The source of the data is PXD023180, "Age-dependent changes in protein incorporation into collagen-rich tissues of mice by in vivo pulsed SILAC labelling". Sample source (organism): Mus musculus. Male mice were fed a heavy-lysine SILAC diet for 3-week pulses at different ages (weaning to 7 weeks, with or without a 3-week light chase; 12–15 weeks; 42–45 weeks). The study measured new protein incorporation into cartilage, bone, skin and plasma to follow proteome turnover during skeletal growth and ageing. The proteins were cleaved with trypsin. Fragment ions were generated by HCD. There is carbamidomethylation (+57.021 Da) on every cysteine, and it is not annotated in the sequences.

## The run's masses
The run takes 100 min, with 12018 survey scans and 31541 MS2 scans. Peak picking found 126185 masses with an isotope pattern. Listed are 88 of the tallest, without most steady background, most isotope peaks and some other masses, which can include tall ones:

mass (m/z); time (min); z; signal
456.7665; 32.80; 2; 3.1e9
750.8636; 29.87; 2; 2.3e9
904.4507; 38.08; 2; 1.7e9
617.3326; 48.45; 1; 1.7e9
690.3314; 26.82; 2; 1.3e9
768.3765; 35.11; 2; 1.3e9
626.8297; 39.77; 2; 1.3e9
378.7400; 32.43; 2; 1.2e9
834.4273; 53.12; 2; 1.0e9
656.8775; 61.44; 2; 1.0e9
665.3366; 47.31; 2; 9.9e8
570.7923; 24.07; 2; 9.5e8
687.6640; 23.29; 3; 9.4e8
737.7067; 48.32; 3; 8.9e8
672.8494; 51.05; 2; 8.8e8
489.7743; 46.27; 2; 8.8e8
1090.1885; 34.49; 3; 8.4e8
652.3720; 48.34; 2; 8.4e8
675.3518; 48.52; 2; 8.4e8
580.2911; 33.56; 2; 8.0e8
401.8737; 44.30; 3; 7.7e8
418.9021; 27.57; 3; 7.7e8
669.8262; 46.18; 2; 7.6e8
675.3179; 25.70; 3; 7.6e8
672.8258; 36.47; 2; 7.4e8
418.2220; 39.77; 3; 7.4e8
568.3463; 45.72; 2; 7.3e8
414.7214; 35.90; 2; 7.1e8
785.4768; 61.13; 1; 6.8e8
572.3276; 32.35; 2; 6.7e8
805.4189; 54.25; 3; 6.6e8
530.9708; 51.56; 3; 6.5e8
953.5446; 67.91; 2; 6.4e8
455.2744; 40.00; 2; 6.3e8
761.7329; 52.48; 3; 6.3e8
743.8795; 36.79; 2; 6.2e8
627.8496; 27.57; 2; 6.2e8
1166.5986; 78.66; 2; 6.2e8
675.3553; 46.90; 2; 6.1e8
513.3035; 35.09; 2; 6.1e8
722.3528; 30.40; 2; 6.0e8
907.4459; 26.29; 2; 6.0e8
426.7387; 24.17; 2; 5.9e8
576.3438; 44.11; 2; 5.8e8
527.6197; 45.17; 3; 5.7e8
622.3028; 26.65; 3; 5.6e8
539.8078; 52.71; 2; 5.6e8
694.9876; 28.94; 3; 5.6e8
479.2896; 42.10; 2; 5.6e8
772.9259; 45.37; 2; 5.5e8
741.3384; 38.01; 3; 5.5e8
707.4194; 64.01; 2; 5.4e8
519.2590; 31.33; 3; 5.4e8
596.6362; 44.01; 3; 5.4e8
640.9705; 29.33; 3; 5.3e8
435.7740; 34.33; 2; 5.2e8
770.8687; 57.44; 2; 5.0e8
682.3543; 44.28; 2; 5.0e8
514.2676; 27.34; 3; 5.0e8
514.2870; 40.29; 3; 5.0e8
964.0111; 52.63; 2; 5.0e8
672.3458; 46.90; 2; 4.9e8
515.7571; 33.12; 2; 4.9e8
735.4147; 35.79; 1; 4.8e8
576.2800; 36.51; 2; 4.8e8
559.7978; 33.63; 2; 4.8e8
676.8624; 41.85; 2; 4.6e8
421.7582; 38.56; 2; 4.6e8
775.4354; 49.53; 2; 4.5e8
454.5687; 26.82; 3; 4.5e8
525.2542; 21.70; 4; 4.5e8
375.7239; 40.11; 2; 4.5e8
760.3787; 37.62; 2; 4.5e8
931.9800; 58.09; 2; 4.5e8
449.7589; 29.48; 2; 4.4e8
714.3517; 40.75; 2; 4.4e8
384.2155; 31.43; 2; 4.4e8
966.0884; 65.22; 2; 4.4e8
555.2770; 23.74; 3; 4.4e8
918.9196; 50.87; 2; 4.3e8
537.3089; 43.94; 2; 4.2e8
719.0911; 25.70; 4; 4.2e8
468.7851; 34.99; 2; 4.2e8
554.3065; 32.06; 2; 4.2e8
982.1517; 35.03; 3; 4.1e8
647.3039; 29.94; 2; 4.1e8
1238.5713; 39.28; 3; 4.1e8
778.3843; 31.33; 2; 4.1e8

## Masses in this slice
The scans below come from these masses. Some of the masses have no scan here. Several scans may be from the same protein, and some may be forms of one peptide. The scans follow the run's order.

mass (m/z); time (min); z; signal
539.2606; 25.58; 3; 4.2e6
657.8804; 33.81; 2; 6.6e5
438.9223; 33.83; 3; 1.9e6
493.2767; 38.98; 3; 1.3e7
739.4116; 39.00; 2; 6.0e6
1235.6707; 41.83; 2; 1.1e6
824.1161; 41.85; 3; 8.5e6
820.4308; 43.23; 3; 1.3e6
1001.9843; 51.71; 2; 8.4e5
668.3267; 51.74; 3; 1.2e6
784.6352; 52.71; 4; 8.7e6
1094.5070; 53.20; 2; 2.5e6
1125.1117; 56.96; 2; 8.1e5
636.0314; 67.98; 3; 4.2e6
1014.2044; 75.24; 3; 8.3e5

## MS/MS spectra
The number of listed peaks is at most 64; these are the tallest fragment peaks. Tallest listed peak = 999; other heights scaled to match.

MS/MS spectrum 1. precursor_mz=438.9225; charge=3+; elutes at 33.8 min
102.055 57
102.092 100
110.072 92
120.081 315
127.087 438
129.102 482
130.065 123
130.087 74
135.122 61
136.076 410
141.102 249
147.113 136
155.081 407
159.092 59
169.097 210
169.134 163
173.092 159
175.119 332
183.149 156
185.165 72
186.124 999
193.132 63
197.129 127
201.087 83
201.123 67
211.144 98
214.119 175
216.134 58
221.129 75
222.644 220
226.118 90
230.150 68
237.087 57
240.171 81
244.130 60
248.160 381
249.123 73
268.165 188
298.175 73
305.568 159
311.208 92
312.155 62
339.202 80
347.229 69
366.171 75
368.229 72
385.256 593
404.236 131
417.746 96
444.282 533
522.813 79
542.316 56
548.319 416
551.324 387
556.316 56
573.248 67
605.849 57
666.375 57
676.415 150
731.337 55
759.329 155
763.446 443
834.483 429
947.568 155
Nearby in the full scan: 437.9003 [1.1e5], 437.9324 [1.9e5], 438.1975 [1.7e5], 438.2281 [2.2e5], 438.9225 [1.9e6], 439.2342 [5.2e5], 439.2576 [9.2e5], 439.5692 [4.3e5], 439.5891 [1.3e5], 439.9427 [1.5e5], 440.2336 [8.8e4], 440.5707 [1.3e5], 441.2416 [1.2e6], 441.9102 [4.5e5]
Ions assigned:
mz,ion
175.119,y1 +R
385.256,y3 +PL
193.132,y3^2
548.319,y4 +Y
676.415,y5 +K
763.446,y6 +S
834.483,y7 +A
417.746,y7^2
947.568,y8 +L
522.813,y9^2 +P
551.324,y10^2 +G
214.119,b2 +NV
368.229,y3-NH3
542.316,y10-H2O^2
186.124,a2
127.087,int(GP-CO)
155.081,int(GP)
183.149,int(PL-CO)
211.144,int(PL)
216.134,int(SK)
268.165,int(GPL)
339.202,int(GPLA)
136.076,Imm-Y
Rank 1: NVGPLASKYPLR - 0.99

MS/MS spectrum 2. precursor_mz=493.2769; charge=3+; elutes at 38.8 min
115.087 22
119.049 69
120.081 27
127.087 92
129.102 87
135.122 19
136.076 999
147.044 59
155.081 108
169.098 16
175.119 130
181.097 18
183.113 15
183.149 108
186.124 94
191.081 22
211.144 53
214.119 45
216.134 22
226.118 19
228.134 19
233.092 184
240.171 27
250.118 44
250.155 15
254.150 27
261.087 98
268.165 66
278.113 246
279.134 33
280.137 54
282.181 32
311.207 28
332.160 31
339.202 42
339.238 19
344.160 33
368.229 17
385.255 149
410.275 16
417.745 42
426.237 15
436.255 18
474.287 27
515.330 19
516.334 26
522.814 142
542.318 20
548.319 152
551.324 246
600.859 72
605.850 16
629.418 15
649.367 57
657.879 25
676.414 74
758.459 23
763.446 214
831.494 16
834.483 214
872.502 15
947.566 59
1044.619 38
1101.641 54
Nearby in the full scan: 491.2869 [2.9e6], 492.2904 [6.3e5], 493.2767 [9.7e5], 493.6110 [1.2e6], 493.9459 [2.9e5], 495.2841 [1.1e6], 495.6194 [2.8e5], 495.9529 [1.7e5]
Relative to scan 1, the neutral mass is about 163.06 Da heavier. The peaks in common include scan 1's y4, y5, y6, y7, y7^2, y8, y9^2 and y10^2.
Ions assigned:
mz,ion
175.119,y1 +R
385.255,y3 +PL
548.319,y4 +Y
676.414,y5 +K
763.446,y6 +S
834.483,y7 +A
417.745,y7^2
947.566,y8 +L
474.287,y8^2
1044.619,y9 +P
522.814,y9^2
1101.641,y10 +G
551.324,y10^2
600.859,y11^2 +V
657.879,y12^2 +N
278.113,b2 +YN
368.229,y3-NH3
542.318,y10-H2O^2
649.367,y12-NH3^2
261.087,b2-NH3
250.118,a2
127.087,int(GP-CO)
155.081,int(GP)
183.149,int(PL-CO)
186.124,int(NV-CO)
211.144,int(PL)
214.119,int(NV)
216.134,int(SK)
254.150,int(VGP)
268.165,int(GPL)
282.181,int(PLA)
339.202,int(GPLA)
136.076,Imm-Y
Rank 1: YNVGPLASKYPLR - 0.99

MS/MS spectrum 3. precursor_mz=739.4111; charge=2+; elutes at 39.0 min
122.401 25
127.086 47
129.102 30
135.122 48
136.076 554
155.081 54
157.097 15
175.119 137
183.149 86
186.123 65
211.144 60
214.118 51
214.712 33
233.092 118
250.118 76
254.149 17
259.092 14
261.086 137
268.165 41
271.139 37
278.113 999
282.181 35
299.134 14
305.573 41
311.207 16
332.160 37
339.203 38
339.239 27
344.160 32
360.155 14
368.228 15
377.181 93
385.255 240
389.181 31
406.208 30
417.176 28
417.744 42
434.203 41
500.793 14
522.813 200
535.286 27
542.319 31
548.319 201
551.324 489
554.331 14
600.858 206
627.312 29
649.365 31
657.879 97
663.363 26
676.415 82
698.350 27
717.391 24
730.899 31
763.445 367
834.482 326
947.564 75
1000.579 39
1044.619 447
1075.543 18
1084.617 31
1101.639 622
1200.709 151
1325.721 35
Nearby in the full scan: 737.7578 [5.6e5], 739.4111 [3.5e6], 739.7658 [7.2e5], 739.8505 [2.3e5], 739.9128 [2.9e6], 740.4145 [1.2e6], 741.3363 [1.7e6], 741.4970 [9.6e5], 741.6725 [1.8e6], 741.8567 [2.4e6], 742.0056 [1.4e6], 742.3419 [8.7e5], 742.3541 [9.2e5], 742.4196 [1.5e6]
Same neutral mass as scan 2, in a different charge state and at about the same time. Recurring here: scan 2's y7^2, y8, y9, y9^2, y10, y10^2, y11^2 and y12^2.
Ions assigned:
mz,ion
175.119,y1 +R
385.255,y3 +PL
548.319,y4 +Y
676.415,y5 +K
763.445,y6 +S
834.482,y7 +A
417.744,y7^2
947.564,y8 +L
1044.619,y9 +P
522.813,y9^2
1101.639,y10 +G
551.324,y10^2
1200.709,y11 +V
600.858,y11^2
657.879,y12^2 +N
278.113,b2 +YN
377.181,b3 +V
434.203,b4 +G
368.228,y3-NH3
1084.617,y10-NH3
542.319,y10-H2O^2
649.365,y12-NH3^2
261.086,b2-NH3
360.155,b3-NH3
417.176,b4-NH3
627.312,b6-NH3
698.350,b7-NH3
250.118,a2
406.208,a4
730.899,p-NH3^2
127.086,int(GP-CO)
129.102,int(VG-CO)
155.081,int(GP)
157.097,int(VG)
183.149,int(PL-CO)
186.123,int(NV-CO)
211.144,int(PL)
214.118,int(NV)
254.149,int(VGP)
268.165,int(GPL)
271.139,int(NVG)
282.181,int(PLA)
339.203,int(GPLA)
136.076,Imm-Y
Rank 1: YNVGPLASKYPLR - 0.99

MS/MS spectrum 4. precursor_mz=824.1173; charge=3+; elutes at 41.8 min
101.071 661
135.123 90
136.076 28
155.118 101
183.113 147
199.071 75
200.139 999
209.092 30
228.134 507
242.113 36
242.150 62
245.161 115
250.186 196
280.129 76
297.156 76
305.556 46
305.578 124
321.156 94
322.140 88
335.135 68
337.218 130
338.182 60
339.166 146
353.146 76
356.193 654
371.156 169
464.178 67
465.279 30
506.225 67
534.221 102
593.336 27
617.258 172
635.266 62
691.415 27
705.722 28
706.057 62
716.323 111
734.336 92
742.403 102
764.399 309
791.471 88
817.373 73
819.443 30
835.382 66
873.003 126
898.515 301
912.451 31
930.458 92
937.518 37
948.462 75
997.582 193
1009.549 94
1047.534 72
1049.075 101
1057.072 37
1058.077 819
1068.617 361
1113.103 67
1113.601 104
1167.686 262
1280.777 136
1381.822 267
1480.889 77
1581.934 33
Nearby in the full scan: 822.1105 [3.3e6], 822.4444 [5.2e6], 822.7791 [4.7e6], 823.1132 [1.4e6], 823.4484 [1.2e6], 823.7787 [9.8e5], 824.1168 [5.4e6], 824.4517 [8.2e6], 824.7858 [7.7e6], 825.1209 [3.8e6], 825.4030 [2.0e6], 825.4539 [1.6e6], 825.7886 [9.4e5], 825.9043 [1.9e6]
Ions assigned:
mz,ion
250.186,y2 +PK(+6)
337.218,y3 +S
465.279,y4 +Q
593.336,y5 +Q
764.399,y7 +GN
898.515,y8 +K(+6)
997.582,y9 +V
1068.617,y10 +A
1167.686,y11 +V
1280.777,y12 +L
1381.822,y13 +T
691.415,y13^2
1480.889,y14 +V
1581.934,y15 +T
791.471,y15^2
873.003,y16^2 +Y
937.518,y17^2 +E
1009.549,y19^2 +GS
1058.077,y20^2 +P
705.722,y20^3
228.134,b2 +NL
356.193,b3 +Q
135.123,y1-H2O
1049.075,y20-H2O^2
1113.103,y21-H2O^2
1113.601,y21-NH3^2
338.182,b3-H2O
339.166,b3-NH3
200.139,a2
242.113,int(PGS)
242.150,int(LQ)
371.156,int(PGSE)
534.221,int(PGSEY)
635.266,int(PGSEYT)
101.071,Imm-Q
136.076,Imm-Y
706.057,y20^3 M+1
Rank 1: NLQPGSEYTVTLVAVK(+6)GNQQSPK(+6) - 0.99

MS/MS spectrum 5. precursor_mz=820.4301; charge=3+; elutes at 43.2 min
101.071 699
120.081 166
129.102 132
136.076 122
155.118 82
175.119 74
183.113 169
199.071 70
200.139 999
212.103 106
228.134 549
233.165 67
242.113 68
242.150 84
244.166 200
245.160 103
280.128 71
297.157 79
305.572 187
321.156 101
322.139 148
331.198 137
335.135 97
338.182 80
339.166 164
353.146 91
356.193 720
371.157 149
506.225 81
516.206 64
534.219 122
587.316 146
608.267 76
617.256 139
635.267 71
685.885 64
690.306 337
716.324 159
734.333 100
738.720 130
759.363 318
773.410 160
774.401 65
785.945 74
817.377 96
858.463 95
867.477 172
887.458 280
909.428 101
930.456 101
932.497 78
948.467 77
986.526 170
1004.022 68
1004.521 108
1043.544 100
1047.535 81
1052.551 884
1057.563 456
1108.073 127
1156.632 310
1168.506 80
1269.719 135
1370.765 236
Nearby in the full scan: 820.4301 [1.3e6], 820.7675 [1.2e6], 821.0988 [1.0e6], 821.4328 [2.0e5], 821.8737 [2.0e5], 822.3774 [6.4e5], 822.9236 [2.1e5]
Compared with scan 4, this peptide measures about 11.06 Da lighter. Recurring here: scan 4's b2 and b3. Shifted by that mass: scan 4's y8 to 887.458, y9 to 986.526, y10 to 1057.563, y11 to 1156.632, y12 to 1269.719.
Ions assigned:
mz,ion
244.166,y2 +PK
331.198,y3 +S
587.316,y5 +QQ
759.363,y7 +GN(deam)
887.458,y8 +K
986.526,y9 +V
1057.563,y10 +A
1156.632,y11 +V
1269.719,y12 +L
1370.765,y13 +T
685.885,y13^2
785.945,y15^2 +TV
867.477,y16^2 +Y
1004.022,y19^2 +GSE
1052.551,y20^2 +P
228.134,b2 +NL
356.193,b3 +Q
129.102,y1-H2O
858.463,y16-H2O^2
1043.544,y20-H2O^2
1108.073,y21-NH3^2
338.182,b3-H2O
339.166,b3-NH3
200.139,a2
242.113,int(PGS)
242.150,int(LQ)
371.157,int(PGSE)
534.219,int(PGSEY)
635.267,int(PGSEYT)
101.071,Imm-Q
136.076,Imm-Y
1004.521,y19^2 M+1
Rank 1: NLQPGSEYTVTLVAVKGN(deam)QQSPK - 0.85; alternatively NLQPGSEYTVTLVAVKGNQQ(deam)SPK - 0.05; alternatively NLQPGSEYTVTLVAVKGNQ(deam)QSPK - 0.05
The fragments leave the site open.

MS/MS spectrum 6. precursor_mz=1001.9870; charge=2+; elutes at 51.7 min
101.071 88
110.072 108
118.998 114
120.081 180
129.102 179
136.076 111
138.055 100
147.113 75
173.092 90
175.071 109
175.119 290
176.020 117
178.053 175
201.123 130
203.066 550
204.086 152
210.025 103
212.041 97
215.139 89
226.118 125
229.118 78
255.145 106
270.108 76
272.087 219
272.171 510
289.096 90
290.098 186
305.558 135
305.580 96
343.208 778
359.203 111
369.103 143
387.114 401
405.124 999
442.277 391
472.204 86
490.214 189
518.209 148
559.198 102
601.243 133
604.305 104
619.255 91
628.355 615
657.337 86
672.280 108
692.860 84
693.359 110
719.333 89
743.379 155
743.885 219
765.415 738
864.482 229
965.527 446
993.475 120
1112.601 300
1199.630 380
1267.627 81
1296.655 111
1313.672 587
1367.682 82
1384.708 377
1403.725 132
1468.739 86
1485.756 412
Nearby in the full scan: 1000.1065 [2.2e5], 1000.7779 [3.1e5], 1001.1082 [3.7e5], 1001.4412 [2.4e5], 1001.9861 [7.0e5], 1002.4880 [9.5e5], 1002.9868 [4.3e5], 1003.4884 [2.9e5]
Ions assigned:
mz,ion
175.119,y1 +R
272.171,y2 +P
343.208,y3 +A
442.277,y4 +V
628.355,y5 +W
765.415,y6 +H
864.482,y7 +V
965.527,y8 +T
1112.601,y9 +F
1199.630,y10 +S
1313.672,y11 +N
657.337,y11^2
1384.708,y12 +A
692.860,y12^2
1485.756,y13 +T
743.379,y13^2
203.066,b2 +DS
290.098,b3 +S
405.124,b4 +D
518.209,b5 +I
619.255,b6 +T
255.145,y2-NH3
1296.655,y11-NH3
1367.682,y12-NH3
1468.739,y13-NH3
272.087,b3-H2O
387.114,b4-H2O
601.243,b6-H2O
672.280,b7-H2O
175.071,a2
490.214,a5
993.475,p-NH3^2
173.092,int(TA)
201.123,int(TV)
215.139,int(IT)
229.118,int(DI)
110.072,Imm-H
120.081,Imm-F
693.359,y12^2 M+1
743.885,y13^2 M+1
Rank 1: DSSDITANSFTVHWVAPR - 0.99

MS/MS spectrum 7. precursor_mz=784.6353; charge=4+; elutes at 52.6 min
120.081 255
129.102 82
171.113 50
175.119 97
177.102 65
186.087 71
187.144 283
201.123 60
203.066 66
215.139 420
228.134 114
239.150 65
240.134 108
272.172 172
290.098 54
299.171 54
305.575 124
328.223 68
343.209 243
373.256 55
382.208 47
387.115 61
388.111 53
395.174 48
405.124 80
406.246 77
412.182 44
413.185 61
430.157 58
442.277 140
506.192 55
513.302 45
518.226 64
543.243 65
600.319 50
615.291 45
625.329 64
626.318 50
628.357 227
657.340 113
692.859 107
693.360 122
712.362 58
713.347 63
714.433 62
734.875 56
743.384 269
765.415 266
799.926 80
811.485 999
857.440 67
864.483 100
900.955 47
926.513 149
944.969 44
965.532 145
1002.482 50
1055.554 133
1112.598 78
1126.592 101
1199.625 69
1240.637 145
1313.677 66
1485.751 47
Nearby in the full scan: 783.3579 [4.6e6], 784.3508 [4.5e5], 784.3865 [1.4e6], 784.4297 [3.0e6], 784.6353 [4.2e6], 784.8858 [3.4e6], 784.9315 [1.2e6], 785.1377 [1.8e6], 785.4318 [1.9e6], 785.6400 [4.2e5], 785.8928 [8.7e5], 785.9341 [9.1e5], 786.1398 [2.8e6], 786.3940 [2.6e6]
Ions assigned:
mz,ion
175.119,y1 +R
272.172,y2 +P
343.209,y3 +A
442.277,y4 +V
628.357,y5 +W
765.415,y6 +H
864.483,y7 +V
965.532,y8 +T
1112.598,y9 +F
1199.625,y10 +S
600.319,y10^2
1313.677,y11 +N
657.340,y11^2
692.859,y12^2 +A
1485.751,y13 +T
743.384,y13^2
799.926,y14^2 +I
857.440,y15^2 +D
900.955,y16^2 +S
734.875,y13-NH3^2
239.150,b2-H2O
240.134,b2-NH3
120.081,b2-H2O^2
625.329,b6-H2O
626.318,b6-NH3
712.362,b7-H2O
713.347,b7-NH3
615.291,b12-H2O^2
171.113,int(GL)
186.087,int(AN)
187.144,int(IT-CO)
201.123,int(TV)
203.066,int(DS)
215.139,int(IT)
290.098,int(DSS)
405.124,int(DSSD)
518.226,int(PTGFD)
693.360,y12^2 M+1
Rank 1: QKTGLDSPTGFDSSDITANSFTVHWVAPR selected as M+1 - 0.90

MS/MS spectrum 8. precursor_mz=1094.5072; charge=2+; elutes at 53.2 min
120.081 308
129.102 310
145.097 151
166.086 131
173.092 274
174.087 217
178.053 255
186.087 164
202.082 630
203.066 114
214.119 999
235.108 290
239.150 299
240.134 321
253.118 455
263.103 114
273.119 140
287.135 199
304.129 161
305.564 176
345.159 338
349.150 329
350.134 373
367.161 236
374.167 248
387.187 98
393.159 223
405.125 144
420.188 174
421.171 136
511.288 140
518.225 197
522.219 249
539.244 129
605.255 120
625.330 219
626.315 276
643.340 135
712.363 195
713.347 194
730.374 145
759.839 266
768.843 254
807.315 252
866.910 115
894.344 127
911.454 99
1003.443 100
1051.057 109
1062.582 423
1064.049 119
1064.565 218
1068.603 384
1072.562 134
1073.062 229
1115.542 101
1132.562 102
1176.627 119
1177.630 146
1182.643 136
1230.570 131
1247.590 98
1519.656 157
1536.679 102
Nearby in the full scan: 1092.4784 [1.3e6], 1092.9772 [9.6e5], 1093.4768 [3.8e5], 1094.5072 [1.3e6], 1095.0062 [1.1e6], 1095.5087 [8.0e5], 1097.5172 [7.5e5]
Ions assigned:
mz,ion
166.086,y1 +F
253.118,y2 +S
367.161,y3 +N
539.244,y5 +TA
643.340,b6
730.374,b7 +S
1132.562,b11
1247.590,b12 +D
1536.679,b15 +SSD
768.843,b15^2
235.108,y2-H2O
349.150,y3-H2O
350.134,y3-NH3
420.188,y4-H2O
421.171,y4-NH3
522.219,y5-NH3
239.150,b2-H2O
240.134,b2-NH3
511.288,b5-NH3
625.330,b6-H2O
626.315,b6-NH3
712.363,b7-H2O
713.347,b7-NH3
1115.542,b11-NH3
1230.570,b12-NH3
1519.656,b15-NH3
759.839,b15-H2O^2
866.910,b17-H2O^2
145.097,int(TA-CO)
173.092,int(TA)
174.087,int(NS-CO)
186.087,int(AN)
202.082,int(NS)
203.066,int(DS)
263.103,int(FD)
273.119,int(ANS)
287.135,int(TAN)
374.167,int(TANS)
387.187,int(TGLD)
405.125,int(DSSD)
518.225,int(PTGFD)
605.255,int(PTGFDS)
120.081,Imm-F
Rank 1: QKTGLDSPTGFDSSDITANSF - 0.90

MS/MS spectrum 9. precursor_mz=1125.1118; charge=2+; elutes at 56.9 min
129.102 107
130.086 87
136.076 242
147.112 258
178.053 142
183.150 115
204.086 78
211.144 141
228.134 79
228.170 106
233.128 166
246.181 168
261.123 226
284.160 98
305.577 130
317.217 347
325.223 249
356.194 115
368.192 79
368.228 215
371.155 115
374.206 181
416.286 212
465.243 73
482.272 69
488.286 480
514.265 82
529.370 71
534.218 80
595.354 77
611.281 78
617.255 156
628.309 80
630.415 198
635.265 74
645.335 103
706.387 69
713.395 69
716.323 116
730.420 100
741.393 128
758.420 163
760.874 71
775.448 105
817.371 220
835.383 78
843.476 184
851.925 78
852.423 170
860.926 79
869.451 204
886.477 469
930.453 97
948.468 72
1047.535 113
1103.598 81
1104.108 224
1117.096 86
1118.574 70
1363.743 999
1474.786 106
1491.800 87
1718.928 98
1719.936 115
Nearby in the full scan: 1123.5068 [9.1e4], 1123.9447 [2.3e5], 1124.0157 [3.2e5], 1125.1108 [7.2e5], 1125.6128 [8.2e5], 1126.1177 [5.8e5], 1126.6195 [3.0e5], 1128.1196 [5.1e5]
Ions assigned:
mz,ion
147.112,y1 +K
246.181,y2 +V
317.217,y3 +A
416.286,y4 +V
529.370,y5 +L
630.415,y6 +T
1363.743,y13
1491.800,y14 +Q
1718.928,y16 +NL
261.123,b2 +YP
374.206,b3 +L
645.335,b5 +R(cit)N
758.420,b6 +L
886.477,b7 +Q
760.874,b13^2
860.926,b15^2 +VT
129.102,y1-H2O
130.086,y1-NH3
228.170,y2-H2O
1474.786,y14-NH3
356.194,b3-H2O
514.265,b4-NH3
628.309,b5-NH3
741.393,b6-NH3
869.451,b7-NH3
851.925,b15-H2O^2
852.423,b15-NH3^2
233.128,a2
730.420,a6
183.150,int(PL-CO)
211.144,int(PL)
228.134,int(NL)
368.228,int(PLR(cit))
371.155,int(PGSE)
482.272,int(PLR(cit)N)
534.218,int(PGSEY)
595.354,int(PLR(cit)NL)
635.265,int(PGSEYT)
136.076,Imm-Y
1719.936,y16 M+1
Rank 1: YPLR(cit)NLQPGSEYTVTLVAVK - 0.90

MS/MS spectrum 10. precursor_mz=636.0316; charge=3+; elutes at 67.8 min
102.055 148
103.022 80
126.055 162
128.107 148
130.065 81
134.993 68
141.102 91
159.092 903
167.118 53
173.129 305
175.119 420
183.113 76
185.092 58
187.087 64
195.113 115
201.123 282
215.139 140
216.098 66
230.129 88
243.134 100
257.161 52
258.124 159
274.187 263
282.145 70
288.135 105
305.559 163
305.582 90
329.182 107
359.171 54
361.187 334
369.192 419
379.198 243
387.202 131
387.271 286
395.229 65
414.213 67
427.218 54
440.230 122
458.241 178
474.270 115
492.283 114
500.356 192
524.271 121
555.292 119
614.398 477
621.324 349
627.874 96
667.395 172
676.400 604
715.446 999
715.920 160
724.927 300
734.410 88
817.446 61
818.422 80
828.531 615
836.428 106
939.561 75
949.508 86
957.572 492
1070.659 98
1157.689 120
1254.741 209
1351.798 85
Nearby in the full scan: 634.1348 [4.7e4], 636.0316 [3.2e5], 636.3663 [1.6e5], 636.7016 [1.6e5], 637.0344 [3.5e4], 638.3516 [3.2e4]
Ions assigned:
mz,ion
175.119,y1 +R
274.187,y2 +V
387.271,y3 +L
500.356,y4 +L
614.398,y5 +N
715.446,y6 +T
828.531,y7 +L
957.572,y8 +E
1070.659,y9 +I
1157.689,y10 +S
1254.741,y11 +P
627.874,y11^2
1351.798,y12 +P
676.400,y12^2
724.927,y13^2 +P
201.123,b2 +VT
387.202,b3 +W
458.241,b4 +A
555.292,b5 +P
836.428,b8 +PPS
949.508,b9 +I
257.161,y2-NH3
939.561,y8-H2O
667.395,y12-H2O^2
715.920,y13-H2O^2
183.113,b2-H2O
369.192,b3-H2O
440.230,b4-H2O
818.422,b8-H2O
173.129,a2
167.118,int(PP-CO)
185.092,int(PS)
195.113,int(PP)
215.139,int(LT)
216.098,int(TN)
230.129,int(WA-CO)
243.134,int(IE)
258.124,int(WA)
282.145,int(PPS)
288.135,int(TW)
329.182,int(LTN)
359.171,int(TWA)
379.198,int(PPPS)
395.229,int(PPSI)
427.218,int(PSIE)
492.283,int(PPPSI)
524.271,int(PPSIE)
621.324,int(PPPSIE)
102.055,Imm-E
159.092,Imm-W
Rank 1: VTWAPPPSIELTNLLVR - 0.99

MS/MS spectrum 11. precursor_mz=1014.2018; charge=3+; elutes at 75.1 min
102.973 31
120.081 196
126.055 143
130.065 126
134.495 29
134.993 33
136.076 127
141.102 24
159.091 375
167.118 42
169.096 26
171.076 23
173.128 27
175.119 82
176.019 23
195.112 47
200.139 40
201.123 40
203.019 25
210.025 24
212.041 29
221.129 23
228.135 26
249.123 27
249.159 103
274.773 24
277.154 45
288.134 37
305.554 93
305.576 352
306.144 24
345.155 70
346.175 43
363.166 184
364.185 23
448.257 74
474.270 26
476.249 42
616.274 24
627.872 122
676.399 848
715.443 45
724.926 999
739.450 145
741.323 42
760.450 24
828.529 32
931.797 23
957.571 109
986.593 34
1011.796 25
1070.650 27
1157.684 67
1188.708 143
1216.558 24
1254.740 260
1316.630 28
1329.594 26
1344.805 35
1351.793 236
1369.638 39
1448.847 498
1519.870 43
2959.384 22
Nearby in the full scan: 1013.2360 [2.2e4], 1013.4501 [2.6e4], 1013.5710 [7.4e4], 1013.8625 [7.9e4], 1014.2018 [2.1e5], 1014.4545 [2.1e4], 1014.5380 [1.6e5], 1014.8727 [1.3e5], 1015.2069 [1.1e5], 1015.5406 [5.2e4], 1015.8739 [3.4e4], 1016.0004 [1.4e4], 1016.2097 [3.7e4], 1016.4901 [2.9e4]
Ions assigned:
mz,ion
175.119,y1 +R
715.443,y6
828.529,y7 +L
957.571,y8 +E
1070.650,y9 +I
1157.684,y10 +S
1254.740,y11 +P
627.872,y11^2
1351.793,y12 +P
676.399,y12^2
1448.847,y13 +P
724.926,y13^2
1519.870,y14 +A
760.450,y14^2
249.123,b2 +FT
363.166,b3 +N
476.249,b4 +I
345.155,b3-H2O
1316.630,b12-NH3
221.129,a2
448.257,a4
141.102,int(AP-CO)
167.118,int(PP-CO)
169.096,int(AP)
173.128,int(VT-CO)
195.112,int(PP)
200.139,int(NI-CO)
201.123,int(VT)
228.135,int(NI)
288.134,int(TW)
120.081,Imm-F
159.091,Imm-W
Rank 1: FTNIGPDTMRVTWAPPPSIELTNLLVR selected as M+2 - 0.90

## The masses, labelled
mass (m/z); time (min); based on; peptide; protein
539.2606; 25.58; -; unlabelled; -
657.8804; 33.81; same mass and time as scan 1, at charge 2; NVGPLASKYPLR; Fn1
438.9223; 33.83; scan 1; NVGPLASKYPLR; Fn1
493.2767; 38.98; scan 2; YNVGPLASKYPLR; Fn1
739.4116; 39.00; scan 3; YNVGPLASKYPLR; Fn1
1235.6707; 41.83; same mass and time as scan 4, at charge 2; NLQPGSEYTVTLVAVK(+6)GNQQSPK(+6); Fn1
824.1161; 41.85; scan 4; NLQPGSEYTVTLVAVK(+6)GNQQSPK(+6); Fn1
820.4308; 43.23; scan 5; NLQPGSEYTVTLVAVKGN(deam)QQSPK (site uncertain); Fn1
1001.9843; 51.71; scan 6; DSSDITANSFTVHWVAPR; Fn1
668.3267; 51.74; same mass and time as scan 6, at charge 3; DSSDITANSFTVHWVAPR; Fn1
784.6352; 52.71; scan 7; QKTGLDSPTGFDSSDITANSFTVHWVAPR selected as M+1; Fn1
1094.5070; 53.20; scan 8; QKTGLDSPTGFDSSDITANSF; Fn1
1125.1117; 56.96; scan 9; YPLR(cit)NLQPGSEYTVTLVAVK; Fn1
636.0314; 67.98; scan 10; VTWAPPPSIELTNLLVR; Fn1
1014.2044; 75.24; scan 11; FTNIGPDTMRVTWAPPPSIELTNLLVR selected as M+2; Fn1

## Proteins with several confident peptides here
- Scans 1, 2, 3, 4, 5, 6, 7, 8, 9, 10 and 11: 9 peptides of Fibronectin (Fn1, P11276). These scans cover residues 1041-1076, 1365-1391 and 1444-1472 of its 2477 residues.